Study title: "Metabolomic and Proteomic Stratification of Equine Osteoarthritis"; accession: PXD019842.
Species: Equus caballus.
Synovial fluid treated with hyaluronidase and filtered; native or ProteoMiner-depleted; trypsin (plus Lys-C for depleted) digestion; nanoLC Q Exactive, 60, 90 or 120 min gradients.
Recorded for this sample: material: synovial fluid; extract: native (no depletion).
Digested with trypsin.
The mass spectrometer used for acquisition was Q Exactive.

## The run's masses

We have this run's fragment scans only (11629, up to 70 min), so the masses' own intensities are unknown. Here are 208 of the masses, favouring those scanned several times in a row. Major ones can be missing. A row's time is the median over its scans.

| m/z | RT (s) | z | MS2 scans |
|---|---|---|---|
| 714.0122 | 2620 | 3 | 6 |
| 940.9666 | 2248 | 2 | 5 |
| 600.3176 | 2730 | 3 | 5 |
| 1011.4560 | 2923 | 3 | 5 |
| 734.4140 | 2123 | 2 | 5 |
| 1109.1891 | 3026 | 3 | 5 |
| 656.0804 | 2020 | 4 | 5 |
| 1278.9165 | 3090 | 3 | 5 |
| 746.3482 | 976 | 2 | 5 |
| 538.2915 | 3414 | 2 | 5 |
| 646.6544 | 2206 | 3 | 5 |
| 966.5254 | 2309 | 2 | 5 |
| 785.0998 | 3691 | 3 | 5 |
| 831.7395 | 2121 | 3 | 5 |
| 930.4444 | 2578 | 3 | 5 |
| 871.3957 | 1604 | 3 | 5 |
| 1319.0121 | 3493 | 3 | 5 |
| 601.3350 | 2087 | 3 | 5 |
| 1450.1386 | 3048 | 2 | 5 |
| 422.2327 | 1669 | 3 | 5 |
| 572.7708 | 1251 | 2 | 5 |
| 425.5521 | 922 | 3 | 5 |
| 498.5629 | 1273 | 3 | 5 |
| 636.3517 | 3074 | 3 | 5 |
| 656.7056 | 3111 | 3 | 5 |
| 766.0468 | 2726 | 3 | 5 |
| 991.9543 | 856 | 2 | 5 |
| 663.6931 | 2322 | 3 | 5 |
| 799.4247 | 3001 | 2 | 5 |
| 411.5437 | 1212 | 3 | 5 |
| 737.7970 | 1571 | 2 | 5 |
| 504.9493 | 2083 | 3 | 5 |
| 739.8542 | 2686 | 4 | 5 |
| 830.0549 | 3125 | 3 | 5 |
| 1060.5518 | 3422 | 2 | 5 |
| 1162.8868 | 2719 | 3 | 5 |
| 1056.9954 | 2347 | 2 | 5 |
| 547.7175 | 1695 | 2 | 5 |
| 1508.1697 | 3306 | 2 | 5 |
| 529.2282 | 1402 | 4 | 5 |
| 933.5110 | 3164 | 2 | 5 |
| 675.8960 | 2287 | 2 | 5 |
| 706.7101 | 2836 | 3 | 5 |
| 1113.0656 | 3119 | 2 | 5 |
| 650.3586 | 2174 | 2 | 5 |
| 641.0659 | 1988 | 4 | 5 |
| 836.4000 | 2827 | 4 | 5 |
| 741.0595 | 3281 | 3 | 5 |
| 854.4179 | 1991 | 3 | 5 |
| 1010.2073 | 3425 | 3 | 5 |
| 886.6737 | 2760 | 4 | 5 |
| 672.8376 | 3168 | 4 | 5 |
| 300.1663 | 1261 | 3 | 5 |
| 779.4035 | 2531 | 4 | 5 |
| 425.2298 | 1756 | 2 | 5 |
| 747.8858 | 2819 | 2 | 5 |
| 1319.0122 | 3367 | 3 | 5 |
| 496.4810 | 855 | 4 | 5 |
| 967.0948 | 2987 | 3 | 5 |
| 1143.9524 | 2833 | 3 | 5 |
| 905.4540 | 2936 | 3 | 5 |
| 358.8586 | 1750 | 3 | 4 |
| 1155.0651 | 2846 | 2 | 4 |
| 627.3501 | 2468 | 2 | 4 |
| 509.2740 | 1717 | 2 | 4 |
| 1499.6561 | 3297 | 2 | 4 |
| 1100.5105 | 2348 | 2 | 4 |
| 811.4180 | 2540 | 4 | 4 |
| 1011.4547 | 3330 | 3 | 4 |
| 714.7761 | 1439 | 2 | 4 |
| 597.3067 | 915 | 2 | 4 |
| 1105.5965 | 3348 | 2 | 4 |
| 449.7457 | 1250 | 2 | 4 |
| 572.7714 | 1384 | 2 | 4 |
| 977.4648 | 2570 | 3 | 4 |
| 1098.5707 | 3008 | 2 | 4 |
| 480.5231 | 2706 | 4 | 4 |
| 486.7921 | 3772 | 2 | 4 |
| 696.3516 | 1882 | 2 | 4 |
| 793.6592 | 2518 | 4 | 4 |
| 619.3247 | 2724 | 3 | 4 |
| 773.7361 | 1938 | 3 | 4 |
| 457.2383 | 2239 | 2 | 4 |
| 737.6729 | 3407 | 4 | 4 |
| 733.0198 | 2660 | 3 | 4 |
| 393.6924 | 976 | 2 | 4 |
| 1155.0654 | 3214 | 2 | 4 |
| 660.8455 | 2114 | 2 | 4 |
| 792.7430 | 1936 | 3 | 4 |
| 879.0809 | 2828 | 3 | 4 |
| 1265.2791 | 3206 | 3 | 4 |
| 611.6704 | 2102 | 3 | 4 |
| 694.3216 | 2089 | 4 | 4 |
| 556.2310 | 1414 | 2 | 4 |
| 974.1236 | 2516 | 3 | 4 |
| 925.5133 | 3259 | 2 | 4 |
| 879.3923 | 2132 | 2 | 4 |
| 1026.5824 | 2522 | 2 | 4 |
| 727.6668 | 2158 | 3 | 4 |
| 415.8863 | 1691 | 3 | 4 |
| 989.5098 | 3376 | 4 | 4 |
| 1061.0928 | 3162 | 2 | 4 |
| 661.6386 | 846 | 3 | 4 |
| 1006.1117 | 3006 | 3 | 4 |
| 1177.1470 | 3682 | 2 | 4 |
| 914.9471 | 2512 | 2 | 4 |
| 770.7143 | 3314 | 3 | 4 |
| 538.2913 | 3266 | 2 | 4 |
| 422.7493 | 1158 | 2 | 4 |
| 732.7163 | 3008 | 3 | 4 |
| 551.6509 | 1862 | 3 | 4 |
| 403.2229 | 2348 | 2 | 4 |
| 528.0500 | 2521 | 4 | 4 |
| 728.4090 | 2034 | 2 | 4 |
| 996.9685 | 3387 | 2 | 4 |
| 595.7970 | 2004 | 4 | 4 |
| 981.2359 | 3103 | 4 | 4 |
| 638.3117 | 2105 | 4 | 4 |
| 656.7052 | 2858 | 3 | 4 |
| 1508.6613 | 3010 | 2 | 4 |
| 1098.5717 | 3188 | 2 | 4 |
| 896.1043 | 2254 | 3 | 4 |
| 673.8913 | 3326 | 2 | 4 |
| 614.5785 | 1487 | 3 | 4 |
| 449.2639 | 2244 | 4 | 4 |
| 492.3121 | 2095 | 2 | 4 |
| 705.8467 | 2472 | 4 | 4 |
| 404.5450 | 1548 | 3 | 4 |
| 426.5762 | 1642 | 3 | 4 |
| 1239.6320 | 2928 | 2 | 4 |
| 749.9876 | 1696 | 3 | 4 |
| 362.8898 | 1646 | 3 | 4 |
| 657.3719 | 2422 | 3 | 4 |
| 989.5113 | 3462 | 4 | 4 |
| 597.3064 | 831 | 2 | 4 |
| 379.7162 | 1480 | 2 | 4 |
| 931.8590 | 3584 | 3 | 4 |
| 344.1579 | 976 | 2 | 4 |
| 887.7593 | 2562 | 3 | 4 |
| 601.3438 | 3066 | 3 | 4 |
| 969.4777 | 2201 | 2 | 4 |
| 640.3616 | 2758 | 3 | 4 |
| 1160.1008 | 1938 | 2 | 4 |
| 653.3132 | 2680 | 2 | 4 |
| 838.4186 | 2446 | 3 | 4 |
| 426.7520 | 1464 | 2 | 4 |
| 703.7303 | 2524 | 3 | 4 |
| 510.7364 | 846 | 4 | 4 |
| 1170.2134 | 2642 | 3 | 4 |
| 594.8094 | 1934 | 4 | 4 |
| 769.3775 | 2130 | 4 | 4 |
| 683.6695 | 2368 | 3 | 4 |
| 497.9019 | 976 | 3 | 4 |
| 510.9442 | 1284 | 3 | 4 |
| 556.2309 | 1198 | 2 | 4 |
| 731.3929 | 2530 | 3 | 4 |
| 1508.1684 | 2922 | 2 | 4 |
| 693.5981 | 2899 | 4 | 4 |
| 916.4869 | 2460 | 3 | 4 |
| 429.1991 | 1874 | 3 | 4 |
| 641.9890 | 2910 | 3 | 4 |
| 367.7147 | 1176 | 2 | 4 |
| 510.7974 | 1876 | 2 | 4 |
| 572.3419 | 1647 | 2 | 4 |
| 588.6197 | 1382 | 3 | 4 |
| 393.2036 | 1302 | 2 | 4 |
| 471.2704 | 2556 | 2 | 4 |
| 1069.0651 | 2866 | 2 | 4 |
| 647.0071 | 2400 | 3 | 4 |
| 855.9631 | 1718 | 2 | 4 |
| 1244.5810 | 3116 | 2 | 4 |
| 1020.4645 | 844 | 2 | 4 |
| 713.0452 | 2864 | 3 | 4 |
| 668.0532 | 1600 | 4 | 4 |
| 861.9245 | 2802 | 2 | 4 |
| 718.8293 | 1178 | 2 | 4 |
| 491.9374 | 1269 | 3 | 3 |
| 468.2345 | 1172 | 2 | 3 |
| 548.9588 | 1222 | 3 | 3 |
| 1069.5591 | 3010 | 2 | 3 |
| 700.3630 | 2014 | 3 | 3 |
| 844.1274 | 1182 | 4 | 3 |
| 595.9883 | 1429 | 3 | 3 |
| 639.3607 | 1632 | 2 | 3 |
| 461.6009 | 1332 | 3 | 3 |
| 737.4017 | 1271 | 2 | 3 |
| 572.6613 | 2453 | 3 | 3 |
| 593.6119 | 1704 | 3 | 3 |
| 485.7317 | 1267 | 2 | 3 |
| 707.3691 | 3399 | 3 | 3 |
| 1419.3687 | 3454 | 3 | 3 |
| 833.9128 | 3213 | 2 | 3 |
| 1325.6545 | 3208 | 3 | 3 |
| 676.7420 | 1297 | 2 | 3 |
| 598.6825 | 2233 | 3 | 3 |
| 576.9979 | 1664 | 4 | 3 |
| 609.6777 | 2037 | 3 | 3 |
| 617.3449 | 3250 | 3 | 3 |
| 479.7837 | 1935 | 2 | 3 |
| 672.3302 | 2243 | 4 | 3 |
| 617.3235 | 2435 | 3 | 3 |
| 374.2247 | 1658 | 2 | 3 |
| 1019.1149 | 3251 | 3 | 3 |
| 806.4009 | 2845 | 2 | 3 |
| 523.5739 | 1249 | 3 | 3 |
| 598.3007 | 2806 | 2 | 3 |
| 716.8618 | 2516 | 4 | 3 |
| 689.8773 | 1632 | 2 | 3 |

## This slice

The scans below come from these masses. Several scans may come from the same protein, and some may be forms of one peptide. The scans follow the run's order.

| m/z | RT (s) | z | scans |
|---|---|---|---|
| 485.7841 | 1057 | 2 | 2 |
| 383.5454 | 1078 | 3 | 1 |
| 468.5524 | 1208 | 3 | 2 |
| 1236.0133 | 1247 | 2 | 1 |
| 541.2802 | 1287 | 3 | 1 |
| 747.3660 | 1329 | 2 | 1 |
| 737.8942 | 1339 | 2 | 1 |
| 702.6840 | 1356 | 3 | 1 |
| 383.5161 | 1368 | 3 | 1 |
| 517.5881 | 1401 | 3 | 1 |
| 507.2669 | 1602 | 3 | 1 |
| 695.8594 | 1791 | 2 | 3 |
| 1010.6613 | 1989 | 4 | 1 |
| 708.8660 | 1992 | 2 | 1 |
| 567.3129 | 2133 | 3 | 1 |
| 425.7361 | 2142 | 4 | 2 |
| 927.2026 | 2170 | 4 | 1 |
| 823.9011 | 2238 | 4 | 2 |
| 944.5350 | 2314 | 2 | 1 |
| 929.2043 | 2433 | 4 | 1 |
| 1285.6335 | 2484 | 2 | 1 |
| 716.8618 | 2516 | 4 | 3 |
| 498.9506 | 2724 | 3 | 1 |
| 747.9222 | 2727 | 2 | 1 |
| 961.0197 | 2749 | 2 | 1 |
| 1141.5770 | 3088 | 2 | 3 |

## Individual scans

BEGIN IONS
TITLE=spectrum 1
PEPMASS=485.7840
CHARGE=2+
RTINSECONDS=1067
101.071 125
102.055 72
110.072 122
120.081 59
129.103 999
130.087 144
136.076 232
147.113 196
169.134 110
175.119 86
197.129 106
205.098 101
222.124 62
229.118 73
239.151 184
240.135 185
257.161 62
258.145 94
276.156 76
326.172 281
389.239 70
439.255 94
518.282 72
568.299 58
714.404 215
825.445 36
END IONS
Interpretation: KQPVEIEK 99%
Peak annotations: 147.113 [y1], 276.156 [y2], 389.239 [y3], 518.282 [y4], 714.404 [y6], 257.161 [b2], 129.103 [y1-18], 130.087 [y1-17], 258.145 [y2-18], 239.151 [b2-18], 240.135 [b2-17], 326.172 [internal PVE], 439.255 [internal PVEI], 568.299 [internal PVEIE], 101.071 [imm Q], 102.055 [imm E]

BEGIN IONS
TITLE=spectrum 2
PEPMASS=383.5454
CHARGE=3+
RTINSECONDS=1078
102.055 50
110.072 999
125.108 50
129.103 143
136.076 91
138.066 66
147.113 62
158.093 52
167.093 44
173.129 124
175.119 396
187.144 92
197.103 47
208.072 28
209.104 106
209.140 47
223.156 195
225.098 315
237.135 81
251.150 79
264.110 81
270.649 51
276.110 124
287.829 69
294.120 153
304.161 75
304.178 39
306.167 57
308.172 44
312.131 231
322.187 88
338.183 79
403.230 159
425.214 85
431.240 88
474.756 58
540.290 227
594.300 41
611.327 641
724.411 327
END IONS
Interpretation: LSSHIAHVER 99%
Peak annotations: 175.119 [y1], 304.161 [y2], 403.230 [y3], 540.290 [y4], 270.649 [y4^2], 611.327 [y5], 306.167 [y5^2], 724.411 [y6], 431.240 [y7^2], 287.829 [y7^3], 474.756 [y8^2], 425.214 [b4], 158.093 [y1-17], 594.300 [y5-17], 173.129 [a2], 197.103 [internal SH-28], 209.104 [internal AH], 209.140 [internal HV-28], 223.156 [internal HI-28], 225.098 [internal SH], 237.135 [internal HV], 251.150 [internal HI], 294.120 [internal SSH-18], 308.172 [internal AHV], 312.131 [internal SSH], 322.187 [internal HIA], 338.183 [internal SHI], 102.055 [imm E], 110.072 [imm H]

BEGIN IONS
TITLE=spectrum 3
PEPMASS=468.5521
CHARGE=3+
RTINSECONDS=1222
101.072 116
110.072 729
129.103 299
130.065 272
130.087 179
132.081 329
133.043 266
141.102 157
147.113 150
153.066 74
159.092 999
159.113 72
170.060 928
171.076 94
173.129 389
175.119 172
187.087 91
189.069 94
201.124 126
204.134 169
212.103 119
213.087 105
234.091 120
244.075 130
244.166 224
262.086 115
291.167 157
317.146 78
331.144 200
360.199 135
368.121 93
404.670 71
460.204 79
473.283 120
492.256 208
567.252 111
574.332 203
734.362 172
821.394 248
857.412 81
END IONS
Interpretation: WC(+57.02)TVSNH(+57.02)EVSK 25%; alternatively WC(+57.02)TVSNHE(+57.02)VSK 5%; alternatively none of these 70%
Peak annotations, assuming the first: 147.113 [y1], 857.412 [y7], 129.103 [y1-18], 130.087 [y1-17], 110.072 [imm H], 133.043 [imm C(cam)], 159.092 [imm W]

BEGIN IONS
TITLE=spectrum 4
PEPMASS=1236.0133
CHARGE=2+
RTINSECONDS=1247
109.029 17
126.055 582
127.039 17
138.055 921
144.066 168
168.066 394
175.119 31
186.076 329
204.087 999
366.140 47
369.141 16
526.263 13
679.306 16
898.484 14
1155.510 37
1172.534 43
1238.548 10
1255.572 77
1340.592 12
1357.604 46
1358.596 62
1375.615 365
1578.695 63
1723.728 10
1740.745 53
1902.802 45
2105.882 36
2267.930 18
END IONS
Interpretation: QEQFN(+1298.48)STYR 90%
Peak annotations: 175.119 [y1], 526.263 [y4], 369.141 [b3-17], 138.055 [HexNAc fragment], 144.066 [HexNAc fragment], 168.066 [HexNAc-2H2O], 186.076 [HexNAc-H2O], 204.087 [HexNAc], 366.140 [HexHexNAc], 1172.534 [Y0], 1375.615 [Y1], 1578.695 [Y2], 1740.745 [Y3], 1902.802 [Y4]

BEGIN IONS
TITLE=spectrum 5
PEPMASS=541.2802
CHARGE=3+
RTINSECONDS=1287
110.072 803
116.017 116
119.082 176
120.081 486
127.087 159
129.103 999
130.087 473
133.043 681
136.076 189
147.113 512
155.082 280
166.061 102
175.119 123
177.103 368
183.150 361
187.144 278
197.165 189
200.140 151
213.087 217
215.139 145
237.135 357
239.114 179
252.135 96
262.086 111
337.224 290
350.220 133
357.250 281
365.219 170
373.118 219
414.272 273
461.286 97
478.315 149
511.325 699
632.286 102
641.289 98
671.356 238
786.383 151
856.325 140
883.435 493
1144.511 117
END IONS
Interpretation: KIVHTC(+57.02)PDC(+57.02)PGPIK 99%
Peak annotations: 147.113 [y1], 357.250 [y3], 414.272 [y4], 511.325 [y5], 671.356 [y6], 786.383 [y7], 883.435 [y8], 1144.511 [y10], 641.289 [y11^2], 478.315 [b4], 129.103 [y1-18], 130.087 [y1-17], 632.286 [y11-18^2], 461.286 [b4-17], 127.087 [internal PG-28], 155.082 [internal PG], 213.087 [internal PD], 237.135 [internal VH], 239.114 [internal HT], 252.135 [internal PGP], 262.086 [internal TC(+57.02)], 350.220 [internal IVH], 365.219 [internal PGPI], 373.118 [internal C(+57.02)PD], 110.072 [imm H], 133.043 [imm C(cam)]

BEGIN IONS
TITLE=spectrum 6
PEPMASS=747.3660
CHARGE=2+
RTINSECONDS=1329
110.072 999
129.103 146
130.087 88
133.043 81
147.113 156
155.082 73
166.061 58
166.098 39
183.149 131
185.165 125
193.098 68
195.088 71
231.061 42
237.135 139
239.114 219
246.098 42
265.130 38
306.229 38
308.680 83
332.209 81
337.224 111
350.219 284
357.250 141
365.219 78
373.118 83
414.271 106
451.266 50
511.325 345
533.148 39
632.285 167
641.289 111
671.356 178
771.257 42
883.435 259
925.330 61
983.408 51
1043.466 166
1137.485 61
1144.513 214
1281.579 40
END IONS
Against scan 5, the neutral mass is about 128.10 Da lighter. Recurring here: scan 5's y1, y3, y4, y5, y6, y8, y10 and y11^2. Moved by the same mass: scan 5's b4 to 350.219 (b3 here).
Interpretation: IVHTC(+57.02)PDC(+57.02)PGPIK 99%
Peak annotations: 147.113 [y1], 357.250 [y3], 414.271 [y4], 511.325 [y5], 671.356 [y6], 883.435 [y8], 1043.466 [y9], 1144.513 [y10], 1281.579 [y11], 641.289 [y11^2], 350.219 [b3], 451.266 [b4], 983.408 [b8], 1137.485 [b10], 129.103 [y1-18], 130.087 [y1-17], 632.285 [y11-18^2], 332.209 [b3-18], 185.165 [a2], 155.082 [internal PG], 237.135 [internal VH], 239.114 [internal HT], 365.219 [internal PGPI], 373.118 [internal C(+57.02)PD], 533.148 [internal C(+57.02)PDC(+57.02)], 110.072 [imm H], 133.043 [imm C(cam)]

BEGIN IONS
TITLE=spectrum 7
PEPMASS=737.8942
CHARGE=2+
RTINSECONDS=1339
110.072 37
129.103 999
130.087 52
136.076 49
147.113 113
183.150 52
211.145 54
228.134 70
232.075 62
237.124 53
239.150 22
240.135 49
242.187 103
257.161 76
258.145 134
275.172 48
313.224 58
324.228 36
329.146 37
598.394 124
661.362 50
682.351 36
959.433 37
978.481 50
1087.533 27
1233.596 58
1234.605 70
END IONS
Interpretation: KIEARVSADEDLK at M+1 50%; alternatively KLWNLEYSFFK 10%; alternatively none of these 40%
Peak annotations, assuming the first: 147.113 [y1], 242.187 [b2], 129.103 [y1-18], 130.087 [y1-17]

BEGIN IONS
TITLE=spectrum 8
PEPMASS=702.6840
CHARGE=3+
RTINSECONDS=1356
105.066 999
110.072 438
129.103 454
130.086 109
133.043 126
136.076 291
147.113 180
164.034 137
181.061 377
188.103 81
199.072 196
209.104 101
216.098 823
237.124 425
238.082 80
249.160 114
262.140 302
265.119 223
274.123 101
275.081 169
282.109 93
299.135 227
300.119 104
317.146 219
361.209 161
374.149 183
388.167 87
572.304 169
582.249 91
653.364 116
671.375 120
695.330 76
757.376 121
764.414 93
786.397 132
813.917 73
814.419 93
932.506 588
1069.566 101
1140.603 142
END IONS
Interpretation: SQTYIC(+57.02)NVAHPASSTKVDK 99%
Peak annotations: 147.113 [y1], 262.140 [y2], 361.209 [y3], 764.414 [y7], 932.506 [y9], 1069.566 [y10], 1140.603 [y11], 757.376 [y14^2], 813.917 [y15^2], 216.098 [b2], 317.146 [b3], 129.103 [y1-18], 130.086 [y1-17], 199.072 [b2-17], 299.135 [b3-18], 300.119 [b3-17], 188.103 [a2], 209.104 [internal AH], 237.124 [internal TY-28], 265.119 [internal TY], 274.123 [internal IC(+57.02)], 275.081 [internal C(+57.02)N], 374.149 [internal C(+57.02)NV], 388.167 [internal IC(+57.02)N], 572.304 [internal PASSTK], 110.072 [imm H], 133.043 [imm C(cam)], 136.076 [imm Y], 814.419 [y15^2 M+1]

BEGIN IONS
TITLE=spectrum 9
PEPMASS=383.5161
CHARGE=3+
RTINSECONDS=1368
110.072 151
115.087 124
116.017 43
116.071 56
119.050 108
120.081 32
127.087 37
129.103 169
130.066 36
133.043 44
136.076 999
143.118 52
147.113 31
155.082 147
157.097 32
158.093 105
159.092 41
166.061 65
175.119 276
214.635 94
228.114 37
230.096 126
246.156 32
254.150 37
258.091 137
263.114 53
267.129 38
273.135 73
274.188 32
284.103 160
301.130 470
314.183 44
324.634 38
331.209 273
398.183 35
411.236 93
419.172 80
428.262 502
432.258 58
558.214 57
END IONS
Interpretation: YHPC(+57.02)YPGVR 99%
Peak annotations: 175.119 [y1], 274.188 [y2], 331.209 [y3], 428.262 [y4], 214.635 [y4^2], 301.130 [b2], 398.183 [b3], 558.214 [b4], 158.093 [y1-17], 314.183 [y3-17], 411.236 [y4-17], 273.135 [a2], 127.087 [internal PG-28], 129.103 [internal GV-28], 155.082 [internal PG], 157.097 [internal GV], 230.096 [internal PC(+57.02)-28], 254.150 [internal PGV], 258.091 [internal PC(+57.02)], 110.072 [imm H], 133.043 [imm C(cam)], 136.076 [imm Y]

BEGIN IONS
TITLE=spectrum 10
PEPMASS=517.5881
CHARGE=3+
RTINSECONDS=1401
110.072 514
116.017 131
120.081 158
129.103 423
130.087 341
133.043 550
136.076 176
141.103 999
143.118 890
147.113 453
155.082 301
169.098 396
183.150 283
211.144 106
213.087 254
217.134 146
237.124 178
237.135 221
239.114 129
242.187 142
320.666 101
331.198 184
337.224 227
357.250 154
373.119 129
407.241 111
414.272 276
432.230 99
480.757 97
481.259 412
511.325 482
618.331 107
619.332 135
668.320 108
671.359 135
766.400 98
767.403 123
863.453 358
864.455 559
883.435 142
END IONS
Interpretation: (+57.02)-IVHTC(+57.02)PDC(+57.02)PGPIK 50%; alternatively IVH(+57.02)TC(+57.02)PDC(+57.02)PGPIK 20%; alternatively none of these 30%
Peak annotations, assuming the first: 147.113 [y1], 357.250 [y3], 414.272 [y4], 511.325 [y5], 671.359 [y6], 883.435 [y8], 407.241 [b3], 668.320 [b5], 129.103 [y1-18], 130.087 [y1-17], 143.118 [a1], 242.187 [a2], 373.119 [internal C(+57.02)PD], 110.072 [imm H], 133.043 [imm C(cam)]

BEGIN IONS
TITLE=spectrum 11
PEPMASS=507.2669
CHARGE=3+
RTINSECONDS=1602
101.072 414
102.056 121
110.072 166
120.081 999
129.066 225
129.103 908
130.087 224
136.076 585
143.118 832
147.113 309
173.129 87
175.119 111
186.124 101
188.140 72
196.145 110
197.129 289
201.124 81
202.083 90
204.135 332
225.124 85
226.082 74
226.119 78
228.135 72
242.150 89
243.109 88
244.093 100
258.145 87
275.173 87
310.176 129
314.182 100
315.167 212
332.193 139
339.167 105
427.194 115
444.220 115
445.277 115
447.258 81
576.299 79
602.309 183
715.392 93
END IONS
Interpretation: KNSNFQLN(+0.98)QLQGK 40%; alternatively KNSNFQ(+0.98)LNQLQGK 20%; alternatively KNSNFQLNQ(+0.98)LQGK 20%; alternatively KNSN(+0.98)FQLNQLQGK 5%; alternatively none of these 15%
Peak annotations, assuming the first: 147.113 [y1], 204.135 [y2], 332.193 [y3], 445.277 [y4], 444.220 [b4], 129.103 [y1-18], 130.087 [y1-17], 186.124 [y2-18], 314.182 [y3-18], 315.167 [y3-17], 226.119 [b2-17], 427.194 [b4-17], 101.072 [imm Q], 120.081 [imm F]

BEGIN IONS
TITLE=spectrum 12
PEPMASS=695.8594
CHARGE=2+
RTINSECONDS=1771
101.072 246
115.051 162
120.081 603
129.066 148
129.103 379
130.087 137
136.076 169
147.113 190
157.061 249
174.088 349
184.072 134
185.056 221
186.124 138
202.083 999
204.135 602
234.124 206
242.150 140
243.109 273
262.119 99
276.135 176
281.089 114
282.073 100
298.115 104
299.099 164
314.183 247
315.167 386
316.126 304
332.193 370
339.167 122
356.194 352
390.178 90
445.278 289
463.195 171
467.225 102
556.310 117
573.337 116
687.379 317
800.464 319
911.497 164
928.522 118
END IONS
Interpretation: NSNFQLNQLQGK 99%
Peak annotations: 147.113 [y1], 204.135 [y2], 332.193 [y3], 445.278 [y4], 573.337 [y5], 687.379 [y6], 800.464 [y7], 928.522 [y8], 202.083 [b2], 316.126 [b3], 463.195 [b4], 129.103 [y1-18], 130.087 [y1-17], 186.124 [y2-18], 314.183 [y3-18], 315.167 [y3-17], 556.310 [y5-17], 911.497 [y8-17], 184.072 [b2-18], 185.056 [b2-17], 298.115 [b3-18], 299.099 [b3-17], 174.088 [a2], 234.124 [internal NF-28], 242.150 [internal QL], 243.109 [internal NQ], 262.119 [internal NF], 276.135 [internal FQ], 356.194 [internal QLN], 390.178 [internal NFQ], 101.072 [imm Q], 120.081 [imm F]

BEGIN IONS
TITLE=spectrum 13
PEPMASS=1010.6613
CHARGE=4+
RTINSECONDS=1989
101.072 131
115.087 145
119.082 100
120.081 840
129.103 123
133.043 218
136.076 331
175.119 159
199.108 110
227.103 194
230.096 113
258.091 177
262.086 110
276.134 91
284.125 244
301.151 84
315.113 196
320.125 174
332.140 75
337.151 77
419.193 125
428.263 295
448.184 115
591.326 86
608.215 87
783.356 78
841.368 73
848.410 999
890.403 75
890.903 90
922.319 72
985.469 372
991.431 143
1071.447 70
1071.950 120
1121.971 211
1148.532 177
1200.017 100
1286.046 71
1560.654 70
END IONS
Interpretation: DGFQC(+57.02)GPC(+57.02)PEGYTGN(+0.98)GVTC(+57.02)SDVDEC(+57.02)KYHPC(+57.02)YPGVR 95%
Peak annotations: 175.119 [y1], 428.263 [y4], 591.326 [y5], 848.410 [y7], 985.469 [y8], 1148.532 [y9], 783.356 [y12^2], 890.403 [y14^2], 991.431 [y16^2], 1071.447 [y17^2], 1121.971 [y18^2], 1200.017 [y20^2], 1286.046 [y22^2], 320.125 [b3], 448.184 [b4], 608.215 [b5], 922.319 [b8], 199.108 [internal PE-28], 227.103 [internal PE], 230.096 [internal PC(+57.02)-28], 258.091 [internal PC(+57.02)], 262.086 [internal TC(+57.02)], 276.134 [internal FQ], 284.125 [internal PEG], 315.113 [internal C(+57.02)GP], 101.072 [imm Q], 120.081 [imm F], 133.043 [imm C(cam)], 136.076 [imm Y], 890.903 [y14^2 M+1], 1071.950 [y17^2 M+1]

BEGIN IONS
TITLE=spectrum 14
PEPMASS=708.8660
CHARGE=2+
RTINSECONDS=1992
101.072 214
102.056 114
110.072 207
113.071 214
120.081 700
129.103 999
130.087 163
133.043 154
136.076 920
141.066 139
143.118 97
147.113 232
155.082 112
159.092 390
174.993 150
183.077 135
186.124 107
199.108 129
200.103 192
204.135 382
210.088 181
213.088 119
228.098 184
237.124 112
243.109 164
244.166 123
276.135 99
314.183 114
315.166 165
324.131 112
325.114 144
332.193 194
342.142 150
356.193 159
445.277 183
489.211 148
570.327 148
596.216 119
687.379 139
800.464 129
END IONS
Against scan 12, this peptide measures about 26.01 Da heavier. Recurring here: scan 12's y1, y2, y3, y4, y6 and y7. Moved by the same mass: that scan's b2 to 228.098, b3 to 342.142, b4 to 489.211.
Interpretation: (+26.02)-NSNFQLNQLQGK 90%
Peak annotations: 147.113 [y1], 204.135 [y2], 332.193 [y3], 445.277 [y4], 687.379 [y6], 800.464 [y7], 141.066 [b1], 228.098 [b2], 342.142 [b3], 489.211 [b4], 129.103 [y1-18], 130.087 [y1-17], 186.124 [y2-18], 314.183 [y3-18], 315.166 [y3-17], 210.088 [b2-18], 324.131 [b3-18], 325.114 [b3-17], 113.071 [a1], 200.103 [a2], 243.109 [internal NQ], 276.135 [internal FQ], 356.193 [internal QLN], 101.072 [imm Q], 120.081 [imm F]

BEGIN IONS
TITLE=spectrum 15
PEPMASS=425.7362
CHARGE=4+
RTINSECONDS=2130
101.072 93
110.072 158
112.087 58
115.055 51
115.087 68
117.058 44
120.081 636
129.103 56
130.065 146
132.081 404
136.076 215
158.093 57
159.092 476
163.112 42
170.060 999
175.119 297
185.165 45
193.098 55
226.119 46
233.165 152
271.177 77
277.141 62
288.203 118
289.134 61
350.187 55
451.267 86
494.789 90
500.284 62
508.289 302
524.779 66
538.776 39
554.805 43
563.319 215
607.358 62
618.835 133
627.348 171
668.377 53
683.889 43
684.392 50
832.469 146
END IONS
Interpretation: WFLQHRPQVGYIR 99%
Peak annotations: 175.119 [y1], 288.203 [y2], 451.267 [y3], 508.289 [y4], 607.358 [y5], 832.469 [y7], 494.789 [y8^2], 563.319 [y9^2], 627.348 [y10^2], 683.889 [y11^2], 158.093 [y1-17], 271.177 [y2-17], 554.805 [y9-17^2], 618.835 [y10-17^2], 538.776 [b8-17^2], 226.119 [internal PQ], 101.072 [imm Q], 110.072 [imm H], 112.087 [imm R-17], 120.081 [imm F], 136.076 [imm Y], 159.092 [imm W], 684.392 [y11^2 M+1]

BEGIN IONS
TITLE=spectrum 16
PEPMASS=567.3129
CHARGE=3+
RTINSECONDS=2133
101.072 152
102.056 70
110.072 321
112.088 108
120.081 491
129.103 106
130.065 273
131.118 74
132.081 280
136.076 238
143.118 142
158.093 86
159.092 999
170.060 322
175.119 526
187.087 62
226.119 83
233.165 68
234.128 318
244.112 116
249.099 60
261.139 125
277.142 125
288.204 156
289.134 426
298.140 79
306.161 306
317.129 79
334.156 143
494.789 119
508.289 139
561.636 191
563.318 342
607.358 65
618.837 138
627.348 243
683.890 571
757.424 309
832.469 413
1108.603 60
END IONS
The same neutral mass as scan 15, at another charge and at about the same time. Recurring here: scan 15's y2, y4, y5, y7, y8^2, y9^2, y10^2 and y11^2.
Interpretation: WFLQHRPQVGYIR 99%
Peak annotations: 175.119 [y1], 288.204 [y2], 508.289 [y4], 607.358 [y5], 832.469 [y7], 494.789 [y8^2], 563.318 [y9^2], 627.348 [y10^2], 683.890 [y11^2], 757.424 [y12^2], 334.156 [b2], 158.093 [y1-17], 1108.603 [y9-17], 618.837 [y10-17^2], 306.161 [a2], 561.636 [precursor-17^3], 226.119 [internal PQ], 101.072 [imm Q], 110.072 [imm H], 112.088 [imm R-17], 120.081 [imm F], 136.076 [imm Y], 159.092 [imm W]

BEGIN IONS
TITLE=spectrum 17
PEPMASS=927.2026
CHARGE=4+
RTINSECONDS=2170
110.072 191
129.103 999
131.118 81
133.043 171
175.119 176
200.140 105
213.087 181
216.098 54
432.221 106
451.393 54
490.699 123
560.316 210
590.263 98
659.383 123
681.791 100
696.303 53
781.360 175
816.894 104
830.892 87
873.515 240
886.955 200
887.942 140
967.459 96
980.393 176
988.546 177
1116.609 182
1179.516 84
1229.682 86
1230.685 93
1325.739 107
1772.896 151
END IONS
Interpretation: KAPDAGGC(+57.02)VHADPDLGVLC(+57.02)PTGC(+57.02)QLQDTLVKQER 90%
Peak annotations: 175.119 [y1], 432.221 [y3], 560.316 [y4], 659.383 [y5], 873.515 [y7], 988.546 [y8], 1116.609 [y9], 1229.682 [y10], 1772.896 [y15], 886.955 [y15^2], 200.140 [b2], 1179.516 [b12], 590.263 [b12^2], 696.303 [b14^2], 781.360 [b16^2], 830.892 [b17^2], 967.459 [b19^2], 213.087 [internal PD], 110.072 [imm H], 133.043 [imm C(cam)], 1230.685 [y10 M+1]

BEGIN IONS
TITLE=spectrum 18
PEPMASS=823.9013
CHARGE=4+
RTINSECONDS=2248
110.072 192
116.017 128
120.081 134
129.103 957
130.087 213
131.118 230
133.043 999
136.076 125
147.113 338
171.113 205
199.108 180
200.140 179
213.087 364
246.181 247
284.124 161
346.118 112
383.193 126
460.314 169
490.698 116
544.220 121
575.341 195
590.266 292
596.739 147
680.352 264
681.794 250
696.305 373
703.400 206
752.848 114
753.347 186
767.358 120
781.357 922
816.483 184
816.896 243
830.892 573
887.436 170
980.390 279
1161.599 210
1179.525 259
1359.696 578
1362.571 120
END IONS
Relative to scan 17, this peptide measures about 413.21 Da lighter. The peaks in common include scan 17's b2, b12, b12^2, b14^2, b16^2 and b17^2. Shifted by that mass: that scan's y4 to 147.113 (y1 here), y5 to 246.181 (y2 here), y7 to 460.314 (y4 here), y8 to 575.341 (y5 here), y9 to 703.400 (y6 here).
Interpretation: KAPDAGGC(+57.02)VHADPDLGVLC(+57.02)PTGC(+57.02)QLQDTLVK 99%
Peak annotations: 147.113 [y1], 246.181 [y2], 460.314 [y4], 575.341 [y5], 703.400 [y6], 816.483 [y7], 1161.599 [y10], 1359.696 [y12], 680.352 [y12^2], 200.140 [b2], 1179.525 [b12], 590.266 [b12^2], 696.305 [b14^2], 752.848 [b15^2], 781.357 [b16^2], 830.892 [b17^2], 887.436 [b18^2], 129.103 [y1-18], 130.087 [y1-17], 171.113 [internal LG], 199.108 [internal PT], 213.087 [internal PD], 284.124 [internal APD], 346.118 [internal GC(+57.02)Q], 383.193 [internal PDLG], 544.220 [internal PTGC(+57.02)Q], 110.072 [imm H], 133.043 [imm C(cam)], 753.347 [b15^2 M+1]

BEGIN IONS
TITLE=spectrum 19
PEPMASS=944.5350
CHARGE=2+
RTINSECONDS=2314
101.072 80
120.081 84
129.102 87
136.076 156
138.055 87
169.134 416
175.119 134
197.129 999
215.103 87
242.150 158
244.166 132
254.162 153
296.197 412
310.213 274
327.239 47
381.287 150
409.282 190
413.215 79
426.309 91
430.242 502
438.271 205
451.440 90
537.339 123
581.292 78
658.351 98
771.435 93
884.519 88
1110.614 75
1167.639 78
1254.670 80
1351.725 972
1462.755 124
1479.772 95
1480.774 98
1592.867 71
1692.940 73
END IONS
Interpretation: unknown

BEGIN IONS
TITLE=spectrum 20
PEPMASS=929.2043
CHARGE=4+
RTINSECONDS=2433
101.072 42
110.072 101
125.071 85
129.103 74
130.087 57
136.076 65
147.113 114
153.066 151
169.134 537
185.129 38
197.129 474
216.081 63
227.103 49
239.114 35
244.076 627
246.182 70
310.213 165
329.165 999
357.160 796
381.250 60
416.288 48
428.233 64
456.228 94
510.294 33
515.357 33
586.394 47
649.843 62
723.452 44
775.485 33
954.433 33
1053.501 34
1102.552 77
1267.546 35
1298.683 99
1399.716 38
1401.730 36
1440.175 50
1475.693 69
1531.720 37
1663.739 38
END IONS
Interpretation: (+26.02)-C(+57.02)GLVPVLAENYETRPGSAC(+57.02)VDTPEEGYHAVAVVK 40%; alternatively none of these 60%
Peak annotations: 147.113 [y1], 246.182 [y2], 416.288 [y4], 515.357 [y5], 586.394 [y6], 723.452 [y7], 1298.683 [y12], 649.843 [y12^2], 1399.716 [y13], 1531.720 [y28^2], 244.076 [b2], 357.160 [b3], 456.228 [b4], 129.103 [y1-18], 130.087 [y1-17], 216.081 [a2], 329.165 [a3], 428.233 [a4], 169.134 [internal VP-28], 185.129 [internal LA], 197.129 [internal VP], 227.103 [internal PE], 310.213 [internal LVP], 381.250 [internal PVLA], 510.294 [internal PVLAE], 110.072 [imm H], 136.076 [imm Y]

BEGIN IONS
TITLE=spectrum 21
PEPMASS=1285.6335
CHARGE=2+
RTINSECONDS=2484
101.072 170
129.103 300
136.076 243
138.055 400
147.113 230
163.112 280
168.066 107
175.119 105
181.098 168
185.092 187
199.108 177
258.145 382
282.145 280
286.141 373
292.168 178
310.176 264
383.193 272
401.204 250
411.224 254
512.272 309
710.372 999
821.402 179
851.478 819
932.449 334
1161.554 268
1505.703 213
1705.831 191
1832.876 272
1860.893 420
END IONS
Interpretation: (+57.02)-DLLFRDDTQC(+57.02)LANLQPTTTYK 30%; alternatively D(+57.02)LLFRDDTQC(+57.02)LANLQPTTTYK 5%; alternatively none of these 65%
Peak annotations, assuming the first: 147.113 [y1], 310.176 [y2], 411.224 [y3], 512.272 [y4], 710.372 [y6], 286.141 [b2], 932.449 [b7], 1161.554 [b9], 1505.703 [b12], 1860.893 [b15], 129.103 [y1-18], 292.168 [y2-18], 821.402 [y7-17], 258.145 [a2], 181.098 [internal PT-18], 199.108 [internal PT], 401.204 [internal PTTT], 101.072 [imm Q], 136.076 [imm Y]

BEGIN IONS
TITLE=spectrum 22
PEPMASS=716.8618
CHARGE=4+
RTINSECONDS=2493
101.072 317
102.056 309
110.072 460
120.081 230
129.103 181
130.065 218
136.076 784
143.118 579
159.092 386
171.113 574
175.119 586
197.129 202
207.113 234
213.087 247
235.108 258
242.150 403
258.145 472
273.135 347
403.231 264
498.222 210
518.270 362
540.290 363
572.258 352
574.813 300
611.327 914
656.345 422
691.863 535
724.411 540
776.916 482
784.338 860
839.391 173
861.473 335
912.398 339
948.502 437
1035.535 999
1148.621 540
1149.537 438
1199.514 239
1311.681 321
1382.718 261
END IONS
Compared with scan 2, the neutral mass is about 1715.80 Da heavier. Recurring here: that scan's y1, y3, y4, y5 and y6.
Interpretation: NWRDPDQTEGLGLAYLSSHIAHVER 99%
Peak annotations: 175.119 [y1], 403.231 [y3], 540.290 [y4], 611.327 [y5], 724.411 [y6], 861.473 [y7], 948.502 [y8], 1035.535 [y9], 518.270 [y9^2], 1148.621 [y10], 574.813 [y10^2], 1311.681 [y11], 656.345 [y11^2], 1382.718 [y12], 691.863 [y12^2], 776.916 [y14^2], 572.258 [b4], 784.338 [b6], 912.398 [b7], 1199.514 [b10], 498.222 [b8-18^2], 273.135 [a2], 143.118 [internal GL-28], 171.113 [internal GL], 207.113 [internal AY-28], 213.087 [internal DP], 235.108 [internal AY], 242.150 [internal GLA], 101.072 [imm Q], 102.056 [imm E], 110.072 [imm H], 136.076 [imm Y], 159.092 [imm W]

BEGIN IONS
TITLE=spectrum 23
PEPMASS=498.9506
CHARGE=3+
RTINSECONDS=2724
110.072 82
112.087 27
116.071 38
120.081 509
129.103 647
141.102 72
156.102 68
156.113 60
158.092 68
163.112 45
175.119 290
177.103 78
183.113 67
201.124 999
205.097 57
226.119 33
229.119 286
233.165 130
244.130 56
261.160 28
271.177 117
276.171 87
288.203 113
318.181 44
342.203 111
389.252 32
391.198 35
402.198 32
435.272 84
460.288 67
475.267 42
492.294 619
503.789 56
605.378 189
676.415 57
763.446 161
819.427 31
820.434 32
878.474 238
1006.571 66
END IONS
Interpretation: DLLFKDSALGFLR 99%
Peak annotations: 175.119 [y1], 288.203 [y2], 435.272 [y3], 492.294 [y4], 605.378 [y5], 676.415 [y6], 763.446 [y7], 878.474 [y8], 1006.571 [y9], 503.789 [y9^2], 229.119 [b2], 342.203 [b3], 819.427 [b7], 158.092 [y1-17], 271.177 [y2-17], 475.267 [y4-17], 201.124 [a2], 177.103 [internal GF-28], 205.097 [internal GF], 233.165 [internal LF-28], 244.130 [internal KD], 261.160 [internal LF], 276.171 [internal FK], 318.181 [internal LGF], 391.198 [internal FKD], 402.198 [internal KDSA], 112.087 [imm R-17], 120.081 [imm F], 820.434 [b7 M+1]

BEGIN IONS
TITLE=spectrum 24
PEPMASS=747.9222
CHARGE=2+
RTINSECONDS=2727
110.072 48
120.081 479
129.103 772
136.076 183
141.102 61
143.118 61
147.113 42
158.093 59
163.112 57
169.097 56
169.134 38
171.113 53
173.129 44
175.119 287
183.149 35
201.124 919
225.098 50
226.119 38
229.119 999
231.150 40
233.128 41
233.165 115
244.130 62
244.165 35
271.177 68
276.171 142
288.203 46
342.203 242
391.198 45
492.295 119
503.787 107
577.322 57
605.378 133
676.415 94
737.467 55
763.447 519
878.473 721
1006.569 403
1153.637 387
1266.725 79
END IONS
The same neutral mass as scan 23, in a different charge state and at about the same time. Recurring here: scan 23's y2, y4, y5, y6, y7, y8, y9 and y9^2.
Interpretation: DLLFKDSALGFLR 99%
Peak annotations: 175.119 [y1], 288.203 [y2], 492.295 [y4], 605.378 [y5], 676.415 [y6], 763.447 [y7], 878.473 [y8], 1006.569 [y9], 503.787 [y9^2], 1153.637 [y10], 577.322 [y10^2], 1266.725 [y11], 229.119 [b2], 342.203 [b3], 158.093 [y1-17], 271.177 [y2-17], 201.124 [a2], 143.118 [internal LG-28], 171.113 [internal LG], 244.130 [internal KD], 276.171 [internal FK], 391.198 [internal FKD], 120.081 [imm F]

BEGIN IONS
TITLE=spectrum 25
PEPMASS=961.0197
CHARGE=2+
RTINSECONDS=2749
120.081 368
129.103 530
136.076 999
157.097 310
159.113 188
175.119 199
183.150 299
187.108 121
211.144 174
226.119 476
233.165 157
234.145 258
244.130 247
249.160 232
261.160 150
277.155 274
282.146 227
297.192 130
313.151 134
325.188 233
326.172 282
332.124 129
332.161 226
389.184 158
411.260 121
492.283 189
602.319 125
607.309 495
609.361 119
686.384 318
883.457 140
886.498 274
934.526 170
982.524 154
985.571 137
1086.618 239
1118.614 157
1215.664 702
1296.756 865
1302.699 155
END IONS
Interpretation: GVSVYLSPPSPLDLYVSK 90%
Peak annotations: 234.145 [y2], 609.361 [y5], 934.526 [y8], 1118.614 [y10], 1215.664 [y11], 1302.699 [y12], 157.097 [b2], 244.130 [b3], 226.119 [b3-18], 325.188 [b4-18], 129.103 [a2], 159.113 [internal VS-28], 183.150 [internal PL-28], 187.108 [internal VS], 211.144 [internal PL], 249.160 [internal YL-28], 277.155 [internal YL], 282.146 [internal SPP], 326.172 [internal PLD], 492.283 [internal PPSPL], 602.319 [internal PLDLY], 607.309 [internal PPSPLD], 136.076 [imm Y]
Likely interfering peptide: LFDSYPITVTVPEVVSR/2 at m/z 961.52, with 175.119 [y1], 261.160 [b2], 686.384 [y6], 886.498 [y8], 985.571 [y9], 1086.618 [y10], 1296.756 [y12]

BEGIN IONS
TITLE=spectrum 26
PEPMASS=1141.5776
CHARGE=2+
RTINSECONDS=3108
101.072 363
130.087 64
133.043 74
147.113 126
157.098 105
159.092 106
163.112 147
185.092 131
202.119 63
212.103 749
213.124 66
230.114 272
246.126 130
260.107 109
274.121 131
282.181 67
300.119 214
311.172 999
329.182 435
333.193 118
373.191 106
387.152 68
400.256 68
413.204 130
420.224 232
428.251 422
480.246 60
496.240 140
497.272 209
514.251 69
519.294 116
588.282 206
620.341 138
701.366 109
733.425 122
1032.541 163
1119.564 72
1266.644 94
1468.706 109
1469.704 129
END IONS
Interpretation: unknown

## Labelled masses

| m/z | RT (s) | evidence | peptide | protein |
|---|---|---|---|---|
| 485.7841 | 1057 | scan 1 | KQPVEIEK | Haptoglobin (F6XWM5) |
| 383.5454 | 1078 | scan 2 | LSSHIAHVER | GSN |
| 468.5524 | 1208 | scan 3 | WC(+57.02)TVSNH(+57.02)EVSK (only a guess) | TF, if the peptide is right |
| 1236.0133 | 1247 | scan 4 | QEQFN(+1298.48)STYR | IGHM |
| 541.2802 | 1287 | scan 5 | KIVHTC(+57.02)PDC(+57.02)PGPIK | FETUB |
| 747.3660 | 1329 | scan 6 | IVHTC(+57.02)PDC(+57.02)PGPIK | FETUB |
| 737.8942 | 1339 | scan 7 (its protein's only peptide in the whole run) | KIEARVSADEDLK at M+1 (only a guess) | SNX6, if the peptide is right (rests on one peptide) |
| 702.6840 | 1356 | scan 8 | SQTYIC(+57.02)NVAHPASSTKVDK | IGHM |
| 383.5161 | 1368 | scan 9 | YHPC(+57.02)YPGVR | THBS4 |
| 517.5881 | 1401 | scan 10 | (+57.02)-IVHTC(+57.02)PDC(+57.02)PGPIK (only a guess) | FETUB, if the peptide is right |
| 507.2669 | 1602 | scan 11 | KNSNFQLN(+0.98)QLQGK (site uncertain) | TF |
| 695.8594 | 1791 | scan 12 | NSNFQLNQLQGK | TF |
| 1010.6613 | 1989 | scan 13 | DGFQC(+57.02)GPC(+57.02)PEGYTGN(+0.98)GVTC(+57.02)SDVDEC(+57.02)KYHPC(+57.02)YPGVR | THBS4 |
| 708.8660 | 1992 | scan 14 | (+26.02)-NSNFQLNQLQGK | TF |
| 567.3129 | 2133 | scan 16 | WFLQHRPQVGYIR | THBS4 |
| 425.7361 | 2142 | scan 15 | WFLQHRPQVGYIR | THBS4 |
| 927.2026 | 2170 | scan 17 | KAPDAGGC(+57.02)VHADPDLGVLC(+57.02)PTGC(+57.02)QLQDTLVKQER | FGB |
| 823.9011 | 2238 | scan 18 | KAPDAGGC(+57.02)VHADPDLGVLC(+57.02)PTGC(+57.02)QLQDTLVK | FGB |
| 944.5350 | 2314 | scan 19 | unknown | - |
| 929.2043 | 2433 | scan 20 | (+26.02)-C(+57.02)GLVPVLAENYETRPGSAC(+57.02)VDTPEEGYHAVAVVK (only a guess) | a variant or close relative of TF, if the peptide is right |
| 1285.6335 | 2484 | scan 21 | (+57.02)-DLLFRDDTQC(+57.02)LANLQPTTTYK (only a guess) | TF, if the peptide is right |
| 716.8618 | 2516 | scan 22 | NWRDPDQTEGLGLAYLSSHIAHVER | GSN |
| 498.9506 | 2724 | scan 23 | DLLFKDSALGFLR | TF |
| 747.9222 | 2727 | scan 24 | DLLFKDSALGFLR | TF |
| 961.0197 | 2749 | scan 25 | GVSVYLSPPSPLDLYVSK | IGHE |
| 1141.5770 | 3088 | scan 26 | unknown | - |

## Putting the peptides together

- Scans 2 and 22: 2 peptides of Gelsolin (GSN, Q28372). These scans cover residues 344-368 of its 731 residues.
- Scans 4 and 8: 2 peptides of Immunoglobulin heavy constant mu (IGHM, A0A5F5PLA4). These scans cover residues 208-226 and 300-308 of its 525 residues.
- Scans 5 and 6: 2 peptides of Fetuin B (FETUB, F6RRV1). These scans cover residues 150-163 of its 371 residues. Scan 10 may belong here too.
- Scans 9, 13, 15 and 16: 3 peptides of Thrombospondin-4 (THBS4, F7E0P3). These scans cover residues 306-340 and 883-895 of its 961 residues.
- Scans 11, 12, 14, 23 and 24: 3 peptides of Serotransferrin (TF, P27425). These scans cover residues 119-131 and 313-325 of its 706 residues. Scans 3, 20 and 21 may belong here too.
- Scans 17 and 18: 2 peptides of Fibrinogen beta chain (FGB, F6PH38). These scans cover residues 92-125 of its 495 residues.